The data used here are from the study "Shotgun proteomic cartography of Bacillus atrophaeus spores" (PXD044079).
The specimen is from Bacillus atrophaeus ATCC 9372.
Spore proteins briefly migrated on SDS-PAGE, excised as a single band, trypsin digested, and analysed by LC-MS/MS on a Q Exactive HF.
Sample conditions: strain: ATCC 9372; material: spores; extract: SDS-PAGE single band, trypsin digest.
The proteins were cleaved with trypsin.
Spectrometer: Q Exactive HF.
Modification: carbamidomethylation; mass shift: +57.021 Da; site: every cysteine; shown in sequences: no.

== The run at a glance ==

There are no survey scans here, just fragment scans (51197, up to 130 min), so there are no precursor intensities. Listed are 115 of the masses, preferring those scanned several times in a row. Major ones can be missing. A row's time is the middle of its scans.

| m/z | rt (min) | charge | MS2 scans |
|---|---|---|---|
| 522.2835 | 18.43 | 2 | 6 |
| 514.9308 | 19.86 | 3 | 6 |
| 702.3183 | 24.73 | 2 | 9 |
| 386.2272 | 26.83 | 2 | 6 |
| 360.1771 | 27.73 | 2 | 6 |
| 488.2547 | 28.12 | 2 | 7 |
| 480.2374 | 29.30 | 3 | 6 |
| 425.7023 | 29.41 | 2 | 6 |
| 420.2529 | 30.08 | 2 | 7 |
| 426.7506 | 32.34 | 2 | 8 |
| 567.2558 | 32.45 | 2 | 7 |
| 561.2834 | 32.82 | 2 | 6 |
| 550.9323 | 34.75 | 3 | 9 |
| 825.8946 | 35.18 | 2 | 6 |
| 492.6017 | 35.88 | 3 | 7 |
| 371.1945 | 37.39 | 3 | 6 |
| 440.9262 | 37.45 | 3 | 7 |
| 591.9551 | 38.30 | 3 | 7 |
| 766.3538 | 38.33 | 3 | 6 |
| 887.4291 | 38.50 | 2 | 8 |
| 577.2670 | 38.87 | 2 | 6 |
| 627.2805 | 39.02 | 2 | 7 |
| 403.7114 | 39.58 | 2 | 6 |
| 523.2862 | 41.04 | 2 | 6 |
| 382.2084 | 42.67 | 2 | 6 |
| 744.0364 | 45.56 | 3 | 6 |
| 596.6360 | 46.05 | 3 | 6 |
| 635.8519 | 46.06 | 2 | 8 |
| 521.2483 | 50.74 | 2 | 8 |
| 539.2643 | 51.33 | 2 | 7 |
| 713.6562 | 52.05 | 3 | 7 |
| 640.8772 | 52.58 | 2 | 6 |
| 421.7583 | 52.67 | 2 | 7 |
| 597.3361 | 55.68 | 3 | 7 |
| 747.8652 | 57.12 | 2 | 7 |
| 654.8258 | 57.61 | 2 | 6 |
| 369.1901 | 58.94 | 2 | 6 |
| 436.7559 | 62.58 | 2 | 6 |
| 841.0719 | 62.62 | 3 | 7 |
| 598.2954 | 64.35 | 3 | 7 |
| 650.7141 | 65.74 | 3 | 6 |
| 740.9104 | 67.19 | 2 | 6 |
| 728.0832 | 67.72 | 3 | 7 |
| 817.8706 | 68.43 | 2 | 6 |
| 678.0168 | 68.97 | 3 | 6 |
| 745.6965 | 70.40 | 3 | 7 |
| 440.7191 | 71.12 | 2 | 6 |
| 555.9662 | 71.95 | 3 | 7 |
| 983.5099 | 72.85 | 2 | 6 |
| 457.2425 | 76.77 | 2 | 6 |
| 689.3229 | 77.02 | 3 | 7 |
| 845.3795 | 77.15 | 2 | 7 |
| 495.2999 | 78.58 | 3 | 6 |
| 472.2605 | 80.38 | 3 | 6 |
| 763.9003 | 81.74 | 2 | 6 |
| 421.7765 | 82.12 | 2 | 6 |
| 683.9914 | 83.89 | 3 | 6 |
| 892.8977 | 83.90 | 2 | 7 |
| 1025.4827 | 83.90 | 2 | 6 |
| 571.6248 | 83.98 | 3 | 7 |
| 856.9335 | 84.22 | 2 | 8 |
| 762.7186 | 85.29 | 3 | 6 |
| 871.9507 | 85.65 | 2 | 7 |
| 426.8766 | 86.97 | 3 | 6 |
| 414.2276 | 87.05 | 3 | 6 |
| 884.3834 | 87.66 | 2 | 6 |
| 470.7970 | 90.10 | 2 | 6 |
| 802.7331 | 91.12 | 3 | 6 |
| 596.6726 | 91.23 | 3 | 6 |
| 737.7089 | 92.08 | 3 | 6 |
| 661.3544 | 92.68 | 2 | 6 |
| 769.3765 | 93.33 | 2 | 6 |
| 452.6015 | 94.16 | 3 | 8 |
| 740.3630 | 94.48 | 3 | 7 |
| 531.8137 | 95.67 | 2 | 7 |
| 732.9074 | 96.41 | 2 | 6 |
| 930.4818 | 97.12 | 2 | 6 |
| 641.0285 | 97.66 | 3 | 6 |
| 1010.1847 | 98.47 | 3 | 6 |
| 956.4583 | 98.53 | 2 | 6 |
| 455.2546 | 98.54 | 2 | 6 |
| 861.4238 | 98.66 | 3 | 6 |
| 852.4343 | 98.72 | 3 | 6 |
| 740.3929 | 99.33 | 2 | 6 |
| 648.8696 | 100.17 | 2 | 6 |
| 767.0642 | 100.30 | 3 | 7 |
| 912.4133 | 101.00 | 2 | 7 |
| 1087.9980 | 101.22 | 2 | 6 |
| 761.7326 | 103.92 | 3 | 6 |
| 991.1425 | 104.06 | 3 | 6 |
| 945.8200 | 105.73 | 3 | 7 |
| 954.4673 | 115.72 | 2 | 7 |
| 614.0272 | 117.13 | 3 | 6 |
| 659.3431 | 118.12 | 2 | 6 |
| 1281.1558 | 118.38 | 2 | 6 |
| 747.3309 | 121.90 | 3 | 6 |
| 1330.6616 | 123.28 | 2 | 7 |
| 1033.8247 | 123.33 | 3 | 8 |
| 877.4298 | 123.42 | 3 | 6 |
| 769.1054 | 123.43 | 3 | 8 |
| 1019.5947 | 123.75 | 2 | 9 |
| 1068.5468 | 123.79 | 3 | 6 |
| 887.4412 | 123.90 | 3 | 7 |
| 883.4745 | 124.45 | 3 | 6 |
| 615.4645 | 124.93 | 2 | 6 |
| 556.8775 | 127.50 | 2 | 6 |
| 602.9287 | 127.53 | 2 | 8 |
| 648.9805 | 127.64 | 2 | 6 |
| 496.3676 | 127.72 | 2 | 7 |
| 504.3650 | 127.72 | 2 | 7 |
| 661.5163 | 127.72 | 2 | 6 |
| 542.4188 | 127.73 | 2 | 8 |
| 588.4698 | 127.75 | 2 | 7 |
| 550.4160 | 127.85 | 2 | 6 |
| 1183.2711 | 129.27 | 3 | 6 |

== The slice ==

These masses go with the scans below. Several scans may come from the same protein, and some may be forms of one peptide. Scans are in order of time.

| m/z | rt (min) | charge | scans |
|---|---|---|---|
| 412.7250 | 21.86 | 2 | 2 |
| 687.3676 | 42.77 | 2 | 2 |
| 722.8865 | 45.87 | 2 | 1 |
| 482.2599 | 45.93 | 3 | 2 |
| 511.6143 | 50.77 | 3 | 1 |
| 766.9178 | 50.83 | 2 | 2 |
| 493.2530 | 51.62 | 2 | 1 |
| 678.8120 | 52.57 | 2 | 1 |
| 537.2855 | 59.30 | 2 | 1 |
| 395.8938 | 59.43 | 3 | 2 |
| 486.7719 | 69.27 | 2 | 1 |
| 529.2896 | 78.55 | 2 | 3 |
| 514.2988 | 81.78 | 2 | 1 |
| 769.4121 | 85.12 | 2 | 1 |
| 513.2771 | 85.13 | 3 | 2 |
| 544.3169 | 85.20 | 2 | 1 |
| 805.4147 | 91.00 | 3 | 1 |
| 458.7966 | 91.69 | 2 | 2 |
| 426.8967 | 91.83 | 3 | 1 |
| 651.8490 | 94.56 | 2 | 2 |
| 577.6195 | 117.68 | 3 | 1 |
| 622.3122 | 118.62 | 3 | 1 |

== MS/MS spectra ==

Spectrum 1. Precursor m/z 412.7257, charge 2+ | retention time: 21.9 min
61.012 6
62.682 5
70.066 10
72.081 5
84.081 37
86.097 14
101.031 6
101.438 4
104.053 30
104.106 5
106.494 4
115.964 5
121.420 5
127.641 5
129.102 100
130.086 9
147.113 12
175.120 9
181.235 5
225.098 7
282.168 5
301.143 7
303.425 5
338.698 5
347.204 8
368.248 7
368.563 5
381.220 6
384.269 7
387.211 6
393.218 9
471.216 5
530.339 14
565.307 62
Sequences that fit:
1. MKGSVFR (0.90)
Source protein: Branched-chain amino acid transporter (BATR1942_02330, A0ABM5LUT8)
Annotation:
- 175.12: y1
- 565.31: y5
- 347.20: y6 2+
- 338.70: y6-NH3 2+
- 72.08: immonium V
- 84.08: immonium K-NH3
- 104.05: immonium M

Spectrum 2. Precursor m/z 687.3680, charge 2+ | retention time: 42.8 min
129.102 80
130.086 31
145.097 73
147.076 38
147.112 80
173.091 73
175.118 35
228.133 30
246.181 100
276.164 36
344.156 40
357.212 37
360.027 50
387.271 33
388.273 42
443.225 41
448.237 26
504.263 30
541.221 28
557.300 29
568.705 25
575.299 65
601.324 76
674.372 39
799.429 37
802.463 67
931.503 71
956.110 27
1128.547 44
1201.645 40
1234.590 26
Sequences that fit:
1. TAGNVEKVAEEVK (0.99)
Source protein: 3-ketoacyl-(Acyl-carrier-protein) reductase (fabG, A0ABN3ZCV7)
Annotation:
- 147.11: y1
- 246.18: y2
- 504.26: y4
- 575.30: y5
- 674.37: y6
- 802.46: y7
- 931.50: y8
- 1201.65: y11
- 601.32: y11 2+
- 173.09: b2
- 344.16: b4
- 443.23: b5
- 799.43: b8
- 1128.55: b11
- 129.10: y1-H2O
- 130.09: y1-NH3
- 357.21: y3-H2O
- 557.30: y5-H2O
- 145.10: a2

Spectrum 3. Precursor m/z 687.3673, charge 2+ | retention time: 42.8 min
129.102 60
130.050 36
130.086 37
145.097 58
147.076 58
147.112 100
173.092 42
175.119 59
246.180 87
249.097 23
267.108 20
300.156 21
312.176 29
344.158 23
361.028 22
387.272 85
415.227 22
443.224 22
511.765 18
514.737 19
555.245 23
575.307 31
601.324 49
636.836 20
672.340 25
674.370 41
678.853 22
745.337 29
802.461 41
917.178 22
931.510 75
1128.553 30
The same precursor as scan 2 and at about the same time. Shared peaks include that scan's b11, y1, y2, y5, y6, y7, y8 and y11 2+.
Sequences that fit:
1. TAGNVEKVAEEVK (0.99)
Source protein: 3-ketoacyl-(Acyl-carrier-protein) reductase (fabG, A0ABN3ZCV7)
Annotation:
- 147.11: y1
- 246.18: y2
- 575.31: y5
- 674.37: y6
- 802.46: y7
- 931.51: y8
- 601.32: y11 2+
- 636.84: y12 2+
- 173.09: b2
- 344.16: b4
- 443.22: b5
- 1128.55: b11
- 129.10: y1-H2O
- 130.09: y1-NH3
- 555.25: b6-NH3
- 145.10: a2
- 415.23: a5
- 678.85: prec-NH3 2+
- 300.16: internal-VAE

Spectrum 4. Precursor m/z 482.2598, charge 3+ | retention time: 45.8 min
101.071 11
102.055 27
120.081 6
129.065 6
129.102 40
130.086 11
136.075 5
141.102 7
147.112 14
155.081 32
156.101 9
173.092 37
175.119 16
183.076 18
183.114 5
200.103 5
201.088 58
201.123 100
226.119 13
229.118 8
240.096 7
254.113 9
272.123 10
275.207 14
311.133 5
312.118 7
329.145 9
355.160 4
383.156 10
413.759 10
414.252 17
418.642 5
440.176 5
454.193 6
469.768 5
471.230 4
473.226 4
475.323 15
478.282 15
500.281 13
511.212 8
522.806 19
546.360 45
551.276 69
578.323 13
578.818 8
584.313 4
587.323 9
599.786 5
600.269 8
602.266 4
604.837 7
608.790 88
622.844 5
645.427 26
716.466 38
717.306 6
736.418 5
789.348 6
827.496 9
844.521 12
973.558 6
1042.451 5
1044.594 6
Sequences that fit:
1. EAAEAEQAVASIKK (0.99)
Source protein: 3-ketoacyl-(Acyl-carrier-protein) reductase (fabG, A0ABN3ZCV7)
Annotation:
- 147.11: y1
- 275.21: y2
- 475.32: y4
- 546.36: y5
- 645.43: y6
- 716.47: y7
- 844.52: y8
- 973.56: y9
- 1044.59: y10
- 522.81: y10 2+
- 587.32: y11 2+
- 622.84: y12 2+
- 201.09: b2
- 272.12: b3
- 129.10: y1-H2O
- 130.09: y1-NH3
- 827.50: y8-NH3
- 413.76: y8-H2O 2+
- 414.25: y8-NH3 2+
- 478.28: y9-H2O 2+
- 578.32: y11-H2O 2+
- 578.82: y11-NH3 2+
- 183.08: b2-H2O
- 254.11: b3-H2O
- 383.16: b4-H2O
- 454.19: b5-H2O
- 102.06: a1
- 173.09: a2
- 183.11: internal-SI-H2O
- 200.10: internal-QA
- 201.12: internal-SI
- 311.13: internal-AEQ-H2O
- 329.15: internal-AEQ
- 101.07: immonium Q

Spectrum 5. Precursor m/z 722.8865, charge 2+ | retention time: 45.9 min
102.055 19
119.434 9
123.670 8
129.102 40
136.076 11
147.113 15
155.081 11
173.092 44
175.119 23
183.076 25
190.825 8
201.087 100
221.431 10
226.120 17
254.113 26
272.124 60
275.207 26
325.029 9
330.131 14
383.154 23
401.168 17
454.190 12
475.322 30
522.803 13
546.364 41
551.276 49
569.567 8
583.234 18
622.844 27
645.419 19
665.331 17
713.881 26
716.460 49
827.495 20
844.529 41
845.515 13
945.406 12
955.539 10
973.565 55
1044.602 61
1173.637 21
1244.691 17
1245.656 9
The same neutral mass as scan 4, at another charge and at about the same time. The peaks in common include that scan's y5, y6, y7, y8, y9, y10, y10 2+ and y12 2+.
Sequences that fit:
1. EAAEAEQAVASIKK (0.99)
Source protein: 3-ketoacyl-(Acyl-carrier-protein) reductase (fabG, A0ABN3ZCV7)
Annotation:
- 147.11: y1
- 275.21: y2
- 475.32: y4
- 546.36: y5
- 645.42: y6
- 716.46: y7
- 844.53: y8
- 973.57: y9
- 1044.60: y10
- 522.80: y10 2+
- 1173.64: y11
- 1244.69: y12
- 622.84: y12 2+
- 201.09: b2
- 272.12: b3
- 401.17: b4
- 129.10: y1-H2O
- 827.50: y8-NH3
- 955.54: y9-H2O
- 183.08: b2-H2O
- 254.11: b3-H2O
- 383.15: b4-H2O
- 454.19: b5-H2O
- 583.23: b6-H2O
- 102.06: a1
- 173.09: a2
- 713.88: prec-H2O 2+
- 330.13: internal-EAE

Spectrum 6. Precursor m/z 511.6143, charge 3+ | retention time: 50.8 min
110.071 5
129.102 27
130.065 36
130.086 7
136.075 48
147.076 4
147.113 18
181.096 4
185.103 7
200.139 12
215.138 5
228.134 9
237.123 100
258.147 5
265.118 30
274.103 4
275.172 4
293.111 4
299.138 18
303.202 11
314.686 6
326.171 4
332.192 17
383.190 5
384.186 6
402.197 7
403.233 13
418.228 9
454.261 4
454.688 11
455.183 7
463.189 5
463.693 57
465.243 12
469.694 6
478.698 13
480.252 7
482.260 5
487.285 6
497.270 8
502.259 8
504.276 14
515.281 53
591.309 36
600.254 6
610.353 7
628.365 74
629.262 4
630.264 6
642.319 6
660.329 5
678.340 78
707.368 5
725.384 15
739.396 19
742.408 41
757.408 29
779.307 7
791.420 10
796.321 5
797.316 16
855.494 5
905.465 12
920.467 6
Sequences that fit:
1. KTGDIINISSTAGQK (0.99)
Source protein: 3-ketoacyl-(Acyl-carrier-protein) reductase (fabG, A0ABN3ZCV7)
Annotation:
- 147.11: y1
- 275.17: y2
- 332.19: y3
- 403.23: y4
- 504.28: y5
- 591.31: y6
- 678.34: y7
- 791.42: y8
- 905.47: y9
- 402.20: b4
- 515.28: b5
- 258.15: b5 2+
- 628.37: b6
- 314.69: b6 2+
- 742.41: b7
- 855.49: b8
- 129.10: y1-H2O
- 130.09: y1-NH3
- 660.33: y7-H2O
- 384.19: b4-H2O
- 497.27: b5-H2O
- 610.35: b6-H2O
- 725.38: b7-NH3
- 487.29: a5
- 200.14: internal-IN-CO
- 228.13: internal-IN
- 274.10: internal-TGD

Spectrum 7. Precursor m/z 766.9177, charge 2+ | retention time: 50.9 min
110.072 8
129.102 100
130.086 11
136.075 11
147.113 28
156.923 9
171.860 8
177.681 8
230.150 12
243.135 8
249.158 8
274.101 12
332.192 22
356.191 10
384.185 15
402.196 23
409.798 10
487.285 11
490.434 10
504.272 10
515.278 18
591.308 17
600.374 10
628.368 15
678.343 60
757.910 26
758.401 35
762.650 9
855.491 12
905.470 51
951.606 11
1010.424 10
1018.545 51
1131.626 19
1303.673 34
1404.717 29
The same neutral mass as scan 6, at another charge and at about the same time. Shared peaks include that scan's b6, b8, y1, y3, y5, y6, y7 and y9.
Sequences that fit:
1. KTGDIINISSTAGQK (0.99)
Source protein: 3-ketoacyl-(Acyl-carrier-protein) reductase (fabG, A0ABN3ZCV7)
Annotation:
- 147.11: y1
- 332.19: y3
- 504.27: y5
- 591.31: y6
- 678.34: y7
- 905.47: y9
- 1018.55: y10
- 1131.63: y11
- 1303.67: y13
- 1404.72: y14
- 230.15: b2
- 402.20: b4
- 515.28: b5
- 628.37: b6
- 855.49: b8
- 129.10: y1-H2O
- 130.09: y1-NH3
- 384.19: b4-H2O
- 487.29: a5
- 600.37: a6
- 757.91: prec-H2O 2+
- 758.40: prec-NH3 2+
- 274.10: internal-TGD

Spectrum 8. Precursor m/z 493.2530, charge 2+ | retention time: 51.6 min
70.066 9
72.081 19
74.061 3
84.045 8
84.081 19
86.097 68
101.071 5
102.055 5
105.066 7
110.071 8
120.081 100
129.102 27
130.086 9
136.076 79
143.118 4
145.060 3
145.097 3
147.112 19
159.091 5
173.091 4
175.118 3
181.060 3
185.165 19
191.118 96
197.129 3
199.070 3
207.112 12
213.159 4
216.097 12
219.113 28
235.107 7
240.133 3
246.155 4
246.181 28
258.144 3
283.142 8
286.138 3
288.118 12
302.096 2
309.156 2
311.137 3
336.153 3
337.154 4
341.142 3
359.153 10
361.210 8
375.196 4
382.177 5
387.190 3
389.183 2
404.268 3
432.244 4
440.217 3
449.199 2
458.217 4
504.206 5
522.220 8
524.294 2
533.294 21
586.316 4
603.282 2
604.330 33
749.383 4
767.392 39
Sequences that fit:
1. AFYATADVK (0.99)
Source protein: 3-ketoacyl-(Acyl-carrier-protein) reductase (fabG, A0ABN3ZCV7)
Annotation:
- 147.11: y1
- 246.18: y2
- 361.21: y3
- 432.24: y4
- 533.29: y5
- 604.33: y6
- 767.39: y7
- 219.11: b2
- 382.18: b3
- 129.10: y1-H2O
- 130.09: y1-NH3
- 258.14: y5-H2O 2+
- 586.32: y6-H2O
- 749.38: y7-H2O
- 375.20: y7-H2O 2+
- 191.12: a2
- 145.10: internal-AT-CO
- 173.09: internal-AT
- 207.11: internal-YA-CO
- 235.11: internal-YA
- 283.14: internal-FY-CO
- 286.14: internal-ADV
- 288.12: internal-TAD
- 311.14: internal-FY
- 336.15: internal-YAT
- 359.15: internal-ATAD
- 387.19: internal-TADV
- 72.08: immonium V
- 74.06: immonium T
- 84.08: immonium K-NH3
- 120.08: immonium F
- 136.08: immonium Y

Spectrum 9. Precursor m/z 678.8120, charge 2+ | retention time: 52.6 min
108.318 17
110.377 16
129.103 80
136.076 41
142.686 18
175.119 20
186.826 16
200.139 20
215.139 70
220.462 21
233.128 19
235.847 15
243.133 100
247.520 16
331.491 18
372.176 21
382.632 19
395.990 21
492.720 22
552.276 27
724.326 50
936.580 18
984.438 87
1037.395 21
Sequences that fit:
1. LEEPYGDANGYK isolated at M+1 (0.85)
2. something unlisted (0.15)
Source protein: Enolase superfamily enzyme (BATR1942_03120, A0ABM5LUH9)
Annotation:
- 552.28: y5
- 724.33: y7
- 984.44: y9
- 492.72: y9 2+
- 243.13: b2
- 372.18: b3
- 129.10: y1-H2O
- 215.14: a2
- 136.08: immonium Y

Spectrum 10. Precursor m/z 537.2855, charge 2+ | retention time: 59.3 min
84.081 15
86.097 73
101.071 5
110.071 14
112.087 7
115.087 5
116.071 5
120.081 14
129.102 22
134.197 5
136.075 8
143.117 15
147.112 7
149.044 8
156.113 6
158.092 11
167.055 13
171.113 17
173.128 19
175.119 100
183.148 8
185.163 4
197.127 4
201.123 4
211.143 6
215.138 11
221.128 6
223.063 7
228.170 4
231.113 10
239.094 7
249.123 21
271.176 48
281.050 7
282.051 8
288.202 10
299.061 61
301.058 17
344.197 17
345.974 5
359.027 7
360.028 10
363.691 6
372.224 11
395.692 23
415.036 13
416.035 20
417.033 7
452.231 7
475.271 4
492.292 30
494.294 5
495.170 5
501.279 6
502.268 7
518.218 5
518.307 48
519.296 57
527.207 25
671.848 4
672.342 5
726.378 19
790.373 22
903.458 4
Sequences that fit:
1. AVLPEM(+15.99)IER (0.85)
2. something unlisted (0.15)
Source protein: 3-ketoacyl-(Acyl-carrier-protein) reductase (fabG, A0ABN3ZCV7)
Annotation:
- 175.12: y1
- 790.37: y6
- 395.69: y6 2+
- 903.46: y7
- 452.23: y7 2+
- 171.11: b2
- 158.09: y1-NH3
- 726.38: y6-CH4SO
- 363.69: y6-CH4SO 2+
- 143.12: a2
- 86.10: immonium L/I
- 112.09: immonium R-NH3

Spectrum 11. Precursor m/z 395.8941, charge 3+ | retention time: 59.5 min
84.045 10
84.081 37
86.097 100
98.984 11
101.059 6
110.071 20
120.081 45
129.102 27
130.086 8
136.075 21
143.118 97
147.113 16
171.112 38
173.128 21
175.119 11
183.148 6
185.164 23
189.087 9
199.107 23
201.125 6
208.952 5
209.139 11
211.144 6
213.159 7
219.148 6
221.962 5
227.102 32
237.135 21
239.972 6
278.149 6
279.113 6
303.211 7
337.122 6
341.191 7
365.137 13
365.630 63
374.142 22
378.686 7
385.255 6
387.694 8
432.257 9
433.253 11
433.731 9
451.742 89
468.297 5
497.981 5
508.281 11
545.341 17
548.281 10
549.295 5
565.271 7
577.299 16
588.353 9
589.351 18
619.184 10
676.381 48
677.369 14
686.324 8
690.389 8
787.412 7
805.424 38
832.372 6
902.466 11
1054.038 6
Against scan 10, this peptide measures about 112.10 Da heavier. The peaks in common include that scan's b2. Moved by the same mass, divided by the ion's charge: that scan's y6 to 902.47 (y7 here), y6 2+ to 451.74 (y7 2+ here), y7 2+ to 508.28 (y8 2+ here).
Sequences that fit:
1. AVLPEMIERK (0.99)
Source protein: 3-ketoacyl-(Acyl-carrier-protein) reductase (fabG, A0ABN3ZCV7)
Annotation:
- 147.11: y1
- 303.21: y2
- 432.26: y3
- 545.34: y4
- 676.38: y5
- 805.42: y6
- 902.47: y7
- 451.74: y7 2+
- 508.28: y8 2+
- 171.11: b2
- 129.10: y1-H2O
- 130.09: y1-NH3
- 787.41: y6-H2O
- 143.12: a2
- 183.15: internal-LP-CO
- 185.16: internal-VL-CO
- 199.11: internal-PE-CO
- 211.14: internal-LP
- 213.16: internal-VL
- 227.10: internal-PE
- 84.05: immonium E-H2O
- 84.08: immonium K-NH3
- 86.10: immonium L/I

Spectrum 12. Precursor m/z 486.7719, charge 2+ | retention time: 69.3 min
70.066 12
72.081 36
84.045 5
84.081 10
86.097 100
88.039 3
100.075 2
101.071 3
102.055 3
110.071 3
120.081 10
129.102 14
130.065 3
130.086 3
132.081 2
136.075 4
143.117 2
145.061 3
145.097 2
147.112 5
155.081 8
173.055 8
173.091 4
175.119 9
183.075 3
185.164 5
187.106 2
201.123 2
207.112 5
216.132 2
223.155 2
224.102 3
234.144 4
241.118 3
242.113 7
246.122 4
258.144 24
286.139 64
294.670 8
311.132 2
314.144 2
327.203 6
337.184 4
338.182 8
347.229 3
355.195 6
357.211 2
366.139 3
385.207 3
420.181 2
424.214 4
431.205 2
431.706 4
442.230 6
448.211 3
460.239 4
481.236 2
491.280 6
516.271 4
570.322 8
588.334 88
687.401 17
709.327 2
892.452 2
Sequences that fit:
1. DGLVPGSLSK (0.99)
Source protein: Branched-chain amino acid transporter (BATR1942_02330, A0ABM5LUT8)
Annotation:
- 147.11: y1
- 234.14: y2
- 347.23: y3
- 491.28: y5
- 588.33: y6
- 294.67: y6 2+
- 687.40: y7
- 173.06: b2
- 286.14: b3
- 385.21: b4
- 129.10: y1-H2O
- 130.09: y1-NH3
- 216.13: y2-H2O
- 570.32: y6-H2O
- 88.04: a1
- 145.06: a2
- 258.14: a3
- 357.21: a4
- 155.08: internal-PG
- 201.12: internal-SL
- 224.10: internal-PGS-H2O
- 242.11: internal-PGS
- 355.20: internal-PGSL
- 442.23: internal-PGSLS
- 70.07: immonium P
- 72.08: immonium V
- 84.08: immonium K-NH3
- 86.10: immonium L/I

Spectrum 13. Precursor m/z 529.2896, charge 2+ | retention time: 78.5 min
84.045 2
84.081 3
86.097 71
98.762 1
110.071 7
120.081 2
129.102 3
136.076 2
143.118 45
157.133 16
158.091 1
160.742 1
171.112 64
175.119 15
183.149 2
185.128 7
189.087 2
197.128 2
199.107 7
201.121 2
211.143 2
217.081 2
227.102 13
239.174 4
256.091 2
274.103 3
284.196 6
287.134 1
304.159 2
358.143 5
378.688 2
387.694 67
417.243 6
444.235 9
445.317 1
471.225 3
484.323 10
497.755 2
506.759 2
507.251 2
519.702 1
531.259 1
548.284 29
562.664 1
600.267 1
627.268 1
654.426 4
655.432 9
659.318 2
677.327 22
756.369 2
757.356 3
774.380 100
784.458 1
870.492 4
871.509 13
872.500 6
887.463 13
Compared with scan 10, this peptide measures about 15.99 Da lighter. Shared peaks include scan 10's b2 and y1. Shifted by that mass, divided by the ion's charge: scan 10's y6 to 774.38, y6 2+ to 387.69, y7 to 887.46, y7 2+ to 444.24.
Sequences that fit:
1. AVLPEMIER (0.99)
Source protein: 3-ketoacyl-(Acyl-carrier-protein) reductase (fabG, A0ABN3ZCV7)
Annotation:
- 175.12: y1
- 304.16: y2
- 417.24: y3
- 548.28: y4
- 677.33: y5
- 774.38: y6
- 387.69: y6 2+
- 887.46: y7
- 444.24: y7 2+
- 171.11: b2
- 284.20: b3
- 158.09: y1-NH3
- 287.13: y2-NH3
- 531.26: y4-NH3
- 659.32: y5-H2O
- 756.37: y6-H2O
- 757.36: y6-NH3
- 378.69: y6-H2O 2+
- 143.12: a2
- 183.15: internal-LP-CO
- 199.11: internal-PE-CO
- 211.14: internal-LP
- 227.10: internal-PE
- 358.14: internal-PEM
- 471.23: internal-LPEM
- 600.27: internal-PEMIE
- 84.05: immonium E-H2O
- 86.10: immonium L/I

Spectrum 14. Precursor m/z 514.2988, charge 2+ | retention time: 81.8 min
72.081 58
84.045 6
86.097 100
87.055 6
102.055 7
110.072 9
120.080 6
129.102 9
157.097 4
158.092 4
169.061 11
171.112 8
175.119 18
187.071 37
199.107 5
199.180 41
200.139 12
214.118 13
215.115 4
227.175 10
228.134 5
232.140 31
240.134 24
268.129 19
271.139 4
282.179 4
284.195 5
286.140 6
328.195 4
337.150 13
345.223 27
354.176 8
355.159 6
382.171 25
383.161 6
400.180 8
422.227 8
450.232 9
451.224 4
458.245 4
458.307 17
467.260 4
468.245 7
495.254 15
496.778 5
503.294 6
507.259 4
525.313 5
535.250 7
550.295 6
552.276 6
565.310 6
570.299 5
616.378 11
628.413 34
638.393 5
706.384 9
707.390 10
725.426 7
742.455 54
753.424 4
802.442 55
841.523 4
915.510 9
Sequences that fit:
1. EGVNIGLIGR (0.99)
Source protein: 3-ketoacyl-(Acyl-carrier-protein) reductase (fabG, A0ABN3ZCV7)
Annotation:
- 175.12: y1
- 232.14: y2
- 345.22: y3
- 458.31: y4
- 628.41: y6
- 742.46: y7
- 841.52: y8
- 187.07: b2
- 286.14: b3
- 400.18: b4
- 158.09: y1-NH3
- 215.12: y2-NH3
- 328.20: y3-NH3
- 725.43: y7-NH3
- 169.06: b2-H2O
- 268.13: b3-H2O
- 382.17: b4-H2O
- 495.25: b5-H2O
- 552.28: b6-H2O
- 102.06: a1
- 129.10: internal-GV-CO
- 157.10: internal-GV
- 171.11: internal-IG
- 200.14: internal-NI-CO
- 214.12: internal-VN
- 228.13: internal-NI
- 271.14: internal-GVN
- 72.08: immonium V
- 84.05: immonium E-H2O
- 86.10: immonium L/I
- 87.06: immonium N
Likely interfering peptide: LLGELQSLR, charge 2, m/z 514.81; its peaks: b2 227.18, b3 284.20, y4 503.29, y5 616.38, y7 802.44

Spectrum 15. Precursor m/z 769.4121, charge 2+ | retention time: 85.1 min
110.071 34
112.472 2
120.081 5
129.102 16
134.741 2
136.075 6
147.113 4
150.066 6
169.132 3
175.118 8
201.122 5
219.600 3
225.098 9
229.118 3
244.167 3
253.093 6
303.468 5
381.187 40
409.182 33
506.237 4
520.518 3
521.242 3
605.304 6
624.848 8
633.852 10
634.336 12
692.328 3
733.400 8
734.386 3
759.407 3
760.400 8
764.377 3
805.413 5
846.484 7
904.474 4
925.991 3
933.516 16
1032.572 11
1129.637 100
Sequences that fit:
1. GVDHPVSLVLQMSR (0.99)
Source protein: Branched-chain amino acid transporter (BATR1942_02330, A0ABM5LUT8)
Annotation:
- 175.12: y1
- 521.24: y4
- 634.34: y5
- 733.40: y6
- 846.48: y7
- 933.52: y8
- 1032.57: y9
- 1129.64: y10
- 633.85: y11 2+
- 409.18: b4
- 506.24: b5
- 605.30: b6
- 692.33: b7
- 805.41: b8
- 904.47: b9
- 624.85: y11-H2O 2+
- 129.10: a2
- 381.19: a4
- 760.40: prec-H2O 2+
- 201.12: internal-SL
- 225.10: internal-DH-CO
- 253.09: internal-DH
- 110.07: immonium H

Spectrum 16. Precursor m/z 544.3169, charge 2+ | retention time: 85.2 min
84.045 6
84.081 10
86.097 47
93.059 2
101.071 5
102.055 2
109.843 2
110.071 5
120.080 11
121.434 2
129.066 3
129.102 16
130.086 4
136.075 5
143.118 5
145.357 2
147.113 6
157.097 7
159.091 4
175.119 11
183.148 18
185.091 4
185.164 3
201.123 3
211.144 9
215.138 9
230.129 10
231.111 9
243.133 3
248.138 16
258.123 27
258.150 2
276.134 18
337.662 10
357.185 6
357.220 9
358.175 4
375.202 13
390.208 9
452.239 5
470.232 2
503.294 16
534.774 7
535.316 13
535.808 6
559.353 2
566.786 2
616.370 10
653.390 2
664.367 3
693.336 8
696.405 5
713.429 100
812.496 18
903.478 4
Sequences that fit:
1. QFVPLLSQR (0.99)
Source protein: Enolase superfamily enzyme (BATR1942_03120, A0ABM5LUH9)
Annotation:
- 175.12: y1
- 390.21: y3
- 503.29: y4
- 713.43: y6
- 357.22: y6 2+
- 812.50: y7
- 276.13: b2
- 375.20: b3
- 696.41: y6-NH3
- 258.12: b2-H2O
- 358.18: b3-NH3
- 101.07: a1
- 248.14: a2
- 183.15: internal-PL-CO
- 201.12: internal-LS
- 211.14: internal-PL
- 84.05: immonium Q-NH3
- 86.10: immonium L/I
- 120.08: immonium F

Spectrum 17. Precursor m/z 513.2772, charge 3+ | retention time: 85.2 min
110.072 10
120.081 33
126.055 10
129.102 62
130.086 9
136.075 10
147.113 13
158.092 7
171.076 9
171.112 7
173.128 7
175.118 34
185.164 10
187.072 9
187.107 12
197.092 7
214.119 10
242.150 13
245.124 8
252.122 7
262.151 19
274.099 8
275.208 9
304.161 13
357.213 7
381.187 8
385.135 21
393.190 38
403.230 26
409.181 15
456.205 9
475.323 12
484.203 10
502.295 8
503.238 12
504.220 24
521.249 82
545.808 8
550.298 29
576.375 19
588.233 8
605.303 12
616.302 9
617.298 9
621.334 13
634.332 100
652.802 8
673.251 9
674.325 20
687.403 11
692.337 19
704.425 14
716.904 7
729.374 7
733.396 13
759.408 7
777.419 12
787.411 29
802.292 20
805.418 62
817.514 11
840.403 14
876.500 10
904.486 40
Same neutral mass as scan 15, at another charge and at about the same time. The peaks in common include that scan's b6, b7, b8, b9, y1, y4, y5 and y6.
Sequences that fit:
1. GVDHPVSLVLQMSR (0.99)
Source protein: Branched-chain amino acid transporter (BATR1942_02330, A0ABM5LUT8)
Annotation:
- 175.12: y1
- 262.15: y2
- 393.19: y3
- 521.25: y4
- 634.33: y5
- 733.40: y6
- 409.18: b4
- 605.30: b6
- 692.34: b7
- 805.42: b8
- 904.49: b9
- 158.09: y1-NH3
- 245.12: y2-NH3
- 503.24: y4-H2O
- 504.22: y4-NH3
- 252.12: y4-H2O 2+
- 674.33: b7-H2O
- 787.41: b8-H2O
- 129.10: a2
- 381.19: a4
- 777.42: a8
- 187.11: internal-VS
- 242.15: internal-LQ
- 110.07: immonium H

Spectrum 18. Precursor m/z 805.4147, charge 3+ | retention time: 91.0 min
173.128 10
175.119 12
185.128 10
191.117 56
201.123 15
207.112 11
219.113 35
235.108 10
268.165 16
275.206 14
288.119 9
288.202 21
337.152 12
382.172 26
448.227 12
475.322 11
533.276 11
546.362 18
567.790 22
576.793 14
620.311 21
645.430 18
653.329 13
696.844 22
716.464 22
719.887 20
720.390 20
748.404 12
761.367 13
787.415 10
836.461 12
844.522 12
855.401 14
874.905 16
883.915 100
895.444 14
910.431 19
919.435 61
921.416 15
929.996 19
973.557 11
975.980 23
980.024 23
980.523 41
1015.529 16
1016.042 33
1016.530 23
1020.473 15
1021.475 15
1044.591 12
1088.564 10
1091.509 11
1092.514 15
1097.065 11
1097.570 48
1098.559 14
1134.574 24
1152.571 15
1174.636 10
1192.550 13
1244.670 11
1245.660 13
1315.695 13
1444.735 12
Sequences that fit:
1. AFYATADVKEAAEAEQAVASIKK isolated at M+3 (0.90)
Source protein: 3-ketoacyl-(Acyl-carrier-protein) reductase (fabG, A0ABN3ZCV7)
Annotation:
- 275.21: y2
- 475.32: y4
- 546.36: y5
- 645.43: y6
- 716.46: y7
- 844.52: y8
- 973.56: y9
- 1044.59: y10
- 1244.67: y12
- 1315.70: y13
- 1444.74: y14
- 836.46: y16 2+
- 980.02: y19 2+
- 1015.53: y20 2+
- 1097.07: y21 2+
- 219.11: b2
- 382.17: b3
- 883.92: b17 2+
- 1088.56: y21-NH3 2+
- 874.91: b17-H2O 2+
- 191.12: a2
- 288.12: internal-TAD
- 980.52: y19 2+ isotope
- 1097.57: y21 2+ isotope

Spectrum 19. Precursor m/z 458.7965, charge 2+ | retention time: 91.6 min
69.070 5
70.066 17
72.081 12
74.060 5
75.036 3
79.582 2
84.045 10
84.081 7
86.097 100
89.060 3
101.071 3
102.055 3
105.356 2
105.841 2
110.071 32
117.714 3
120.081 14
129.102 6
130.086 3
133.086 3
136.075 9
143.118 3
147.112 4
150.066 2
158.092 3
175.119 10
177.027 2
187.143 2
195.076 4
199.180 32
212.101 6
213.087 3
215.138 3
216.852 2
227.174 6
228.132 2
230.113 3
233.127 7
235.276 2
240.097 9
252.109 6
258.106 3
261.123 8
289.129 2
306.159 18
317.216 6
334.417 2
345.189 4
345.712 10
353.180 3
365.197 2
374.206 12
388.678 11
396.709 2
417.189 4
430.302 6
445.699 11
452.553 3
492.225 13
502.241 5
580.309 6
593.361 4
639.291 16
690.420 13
Sequences that fit:
1. IIPYLLGK (0.99)
Source protein: Enolase superfamily enzyme (BATR1942_03120, A0ABM5LUH9)
Annotation:
- 147.11: y1
- 317.22: y3
- 430.30: y4
- 593.36: y5
- 690.42: y6
- 345.71: y6 2+
- 227.17: b2
- 129.10: y1-H2O
- 130.09: y1-NH3
- 199.18: a2
- 233.13: internal-PY-CO
- 261.12: internal-PY
- 374.21: internal-IPY
- 70.07: immonium P
- 84.08: immonium K-NH3
- 86.10: immonium L/I
- 136.08: immonium Y

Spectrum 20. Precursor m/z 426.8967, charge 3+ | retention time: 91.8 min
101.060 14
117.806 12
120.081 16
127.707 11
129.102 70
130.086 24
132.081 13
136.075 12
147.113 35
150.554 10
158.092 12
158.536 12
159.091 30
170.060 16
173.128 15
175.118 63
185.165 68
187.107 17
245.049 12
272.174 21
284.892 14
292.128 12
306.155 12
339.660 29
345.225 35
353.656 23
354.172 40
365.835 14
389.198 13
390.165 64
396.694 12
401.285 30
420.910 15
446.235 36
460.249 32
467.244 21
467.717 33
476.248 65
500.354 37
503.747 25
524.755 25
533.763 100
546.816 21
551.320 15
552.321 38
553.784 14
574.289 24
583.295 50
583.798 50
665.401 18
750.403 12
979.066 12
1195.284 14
Sequences that fit: none found

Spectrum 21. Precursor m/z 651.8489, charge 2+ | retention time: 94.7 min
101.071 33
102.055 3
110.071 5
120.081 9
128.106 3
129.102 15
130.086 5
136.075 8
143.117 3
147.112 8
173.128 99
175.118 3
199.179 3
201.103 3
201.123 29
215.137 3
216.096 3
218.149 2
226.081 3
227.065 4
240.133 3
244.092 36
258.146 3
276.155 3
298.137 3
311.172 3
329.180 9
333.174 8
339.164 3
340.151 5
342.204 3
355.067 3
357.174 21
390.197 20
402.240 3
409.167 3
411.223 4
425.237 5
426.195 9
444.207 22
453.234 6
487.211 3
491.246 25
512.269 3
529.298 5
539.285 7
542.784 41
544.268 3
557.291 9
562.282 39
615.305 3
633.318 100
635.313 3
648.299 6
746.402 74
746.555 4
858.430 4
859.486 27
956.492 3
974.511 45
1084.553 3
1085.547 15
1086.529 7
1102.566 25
Sequences that fit:
1. SIQDLIAATGGEK (0.99)
Source protein: Branched-chain amino acid transporter (BATR1942_02330, A0ABM5LUT8)
Annotation:
- 147.11: y1
- 276.16: y2
- 333.17: y3
- 390.20: y4
- 491.25: y5
- 562.28: y6
- 633.32: y7
- 746.40: y8
- 859.49: y9
- 974.51: y10
- 1102.57: y11
- 201.12: b2
- 329.18: b3
- 444.21: b4
- 557.29: b5
- 129.10: y1-H2O
- 130.09: y1-NH3
- 258.15: y2-H2O
- 544.27: y6-H2O
- 615.31: y7-H2O
- 1084.55: y11-H2O
- 1085.55: y11-NH3
- 542.78: y11-H2O 2+
- 311.17: b3-H2O
- 426.20: b4-H2O
- 539.29: b5-H2O
- 173.13: a2
- 529.30: a5
- 216.10: internal-TGG
- 244.09: internal-QD
- 342.20: internal-DLI
- 357.17: internal-IQD
- 101.07: immonium Q
- 102.06: immonium E

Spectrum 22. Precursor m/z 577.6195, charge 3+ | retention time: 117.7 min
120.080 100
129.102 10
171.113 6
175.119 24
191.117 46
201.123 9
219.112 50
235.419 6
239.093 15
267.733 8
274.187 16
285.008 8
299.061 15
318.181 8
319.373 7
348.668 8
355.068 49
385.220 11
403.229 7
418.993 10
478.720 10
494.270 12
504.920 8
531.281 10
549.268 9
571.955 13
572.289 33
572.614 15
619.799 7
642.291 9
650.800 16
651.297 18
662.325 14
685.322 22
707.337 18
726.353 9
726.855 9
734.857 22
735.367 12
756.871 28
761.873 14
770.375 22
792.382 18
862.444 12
Sequences that fit:
1. FAVLGLTESLMQEVR and a calcium ion in place of two protons (+37.947 Da), position not fixed by the fragments (0.90)
Source protein: 3-ketoacyl-(Acyl-carrier-protein) reductase (fabG, A0ABN3ZCV7)
Annotation:
- 175.12: y1
- 274.19: y2
- 403.23: y3
- 531.28: y4
- 662.33: y5
- 862.44: y7
- 650.80: y11 2+
- 707.34: y12 2+
- 756.87: y13 2+
- 504.92: y13 3+
- 792.38: y14 2+
- 219.11: b2
- 318.18: b3
- 385.22: y3-H2O
- 642.29: y11-NH3 2+
- 191.12: a2
- 171.11: internal-AV
- 201.12: internal-SL
- 120.08: immonium F
- 651.30: y11 2+ isotope

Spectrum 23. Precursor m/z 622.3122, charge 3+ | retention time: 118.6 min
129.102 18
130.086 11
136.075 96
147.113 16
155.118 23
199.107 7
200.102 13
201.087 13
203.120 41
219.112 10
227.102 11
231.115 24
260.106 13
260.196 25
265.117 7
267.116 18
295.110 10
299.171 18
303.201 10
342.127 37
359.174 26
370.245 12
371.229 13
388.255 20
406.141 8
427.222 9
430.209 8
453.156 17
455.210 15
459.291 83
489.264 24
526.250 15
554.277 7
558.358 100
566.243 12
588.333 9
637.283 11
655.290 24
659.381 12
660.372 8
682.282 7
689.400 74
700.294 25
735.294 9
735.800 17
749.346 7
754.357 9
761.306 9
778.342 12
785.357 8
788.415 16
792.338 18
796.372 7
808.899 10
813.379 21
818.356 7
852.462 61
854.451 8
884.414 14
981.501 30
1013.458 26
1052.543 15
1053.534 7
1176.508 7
Sequences that fit:
1. VMQPEDLAEYMVAQLK (0.99)
Source protein: 3-ketoacyl-(Acyl-carrier-protein) reductase (fabG, A0ABN3ZCV7)
Annotation:
- 147.11: y1
- 260.20: y2
- 388.26: y3
- 459.29: y4
- 558.36: y5
- 689.40: y6
- 852.46: y7
- 981.50: y8
- 1052.54: y9
- 231.12: b2
- 359.17: b3
- 700.29: b6
- 813.38: b7
- 884.41: b8
- 1013.46: b9
- 129.10: y1-H2O
- 130.09: y1-NH3
- 370.25: y3-H2O
- 371.23: y3-NH3
- 808.90: y14-H2O 2+
- 682.28: b6-H2O
- 203.12: a2
- 199.11: internal-PE-CO
- 200.10: internal-AQ
- 201.09: internal-AE
- 227.10: internal-PE
- 260.11: internal-MQ
- 267.12: internal-YM-CO
- 295.11: internal-YM
- 299.17: internal-VAQ
- 342.13: internal-PED
- 430.21: internal-MVAQ
- 455.21: internal-PEDL
- 526.25: internal-PEDLA
- 655.29: internal-PEDLAE
- 136.08: immonium Y

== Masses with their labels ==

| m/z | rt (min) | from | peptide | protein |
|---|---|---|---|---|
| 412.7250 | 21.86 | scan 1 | MKGSVFR | Branched-chain amino acid transporter (A0ABM5LUT8) |
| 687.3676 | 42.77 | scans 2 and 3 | TAGNVEKVAEEVK | fabG |
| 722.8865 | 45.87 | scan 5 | EAAEAEQAVASIKK | fabG |
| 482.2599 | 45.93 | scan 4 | EAAEAEQAVASIKK | fabG |
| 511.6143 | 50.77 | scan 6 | KTGDIINISSTAGQK | fabG |
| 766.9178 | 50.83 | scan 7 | KTGDIINISSTAGQK | fabG |
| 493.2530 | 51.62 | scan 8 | AFYATADVK | fabG |
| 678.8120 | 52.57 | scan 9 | LEEPYGDANGYK isolated at M+1 | Enolase superfamily enzyme (A0ABM5LUH9) |
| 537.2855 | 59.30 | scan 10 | AVLPEM(+15.99)IER | fabG |
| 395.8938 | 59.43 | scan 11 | AVLPEMIERK | fabG |
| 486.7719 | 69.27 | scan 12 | DGLVPGSLSK | Branched-chain amino acid transporter (A0ABM5LUT8) |
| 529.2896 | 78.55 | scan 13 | AVLPEMIER | fabG |
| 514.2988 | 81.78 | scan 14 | EGVNIGLIGR | fabG |
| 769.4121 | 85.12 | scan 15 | GVDHPVSLVLQMSR | Branched-chain amino acid transporter (A0ABM5LUT8) |
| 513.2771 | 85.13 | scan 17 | GVDHPVSLVLQMSR | Branched-chain amino acid transporter (A0ABM5LUT8) |
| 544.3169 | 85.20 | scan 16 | QFVPLLSQR | Enolase superfamily enzyme (A0ABM5LUH9) |
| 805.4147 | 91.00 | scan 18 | AFYATADVKEAAEAEQAVASIKK isolated at M+3 | fabG |
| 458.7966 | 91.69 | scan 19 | IIPYLLGK | Enolase superfamily enzyme (A0ABM5LUH9) |
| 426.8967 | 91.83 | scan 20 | not assigned | - |
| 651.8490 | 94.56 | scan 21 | SIQDLIAATGGEK | Branched-chain amino acid transporter (A0ABM5LUT8) |
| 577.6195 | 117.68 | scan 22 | FAVLGLTESLMQEVR with a calcium ion in place of two protons (+37.947 Da) (unlocalised) | fabG |
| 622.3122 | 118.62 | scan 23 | VMQPEDLAEYMVAQLK | fabG |

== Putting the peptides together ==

- Scans 1, 12, 15, 17 and 21: 4 peptides of Branched-chain amino acid transporter (BATR1942_02330, A0ABM5LUT8). These scans cover residues 1-7, 10-22, 288-301 and 338-347 of its 467 residues.
- Scans 2, 3, 4, 5, 6, 7, 8, 10, 11, 13, 14, 18, 22 and 23: 10 peptides of 3-ketoacyl-(Acyl-carrier-protein) reductase (fabG, A0ABN3ZCV7). These scans cover residues 43-65, 71-93, 138-161, 174-188 and 220-235 of its 252 residues.
- Scans 9, 16 and 19: 3 peptides of Enolase superfamily enzyme (BATR1942_03120, A0ABM5LUH9). These scans cover residues 15-26, 63-70 and 247-255 of its 371 residues.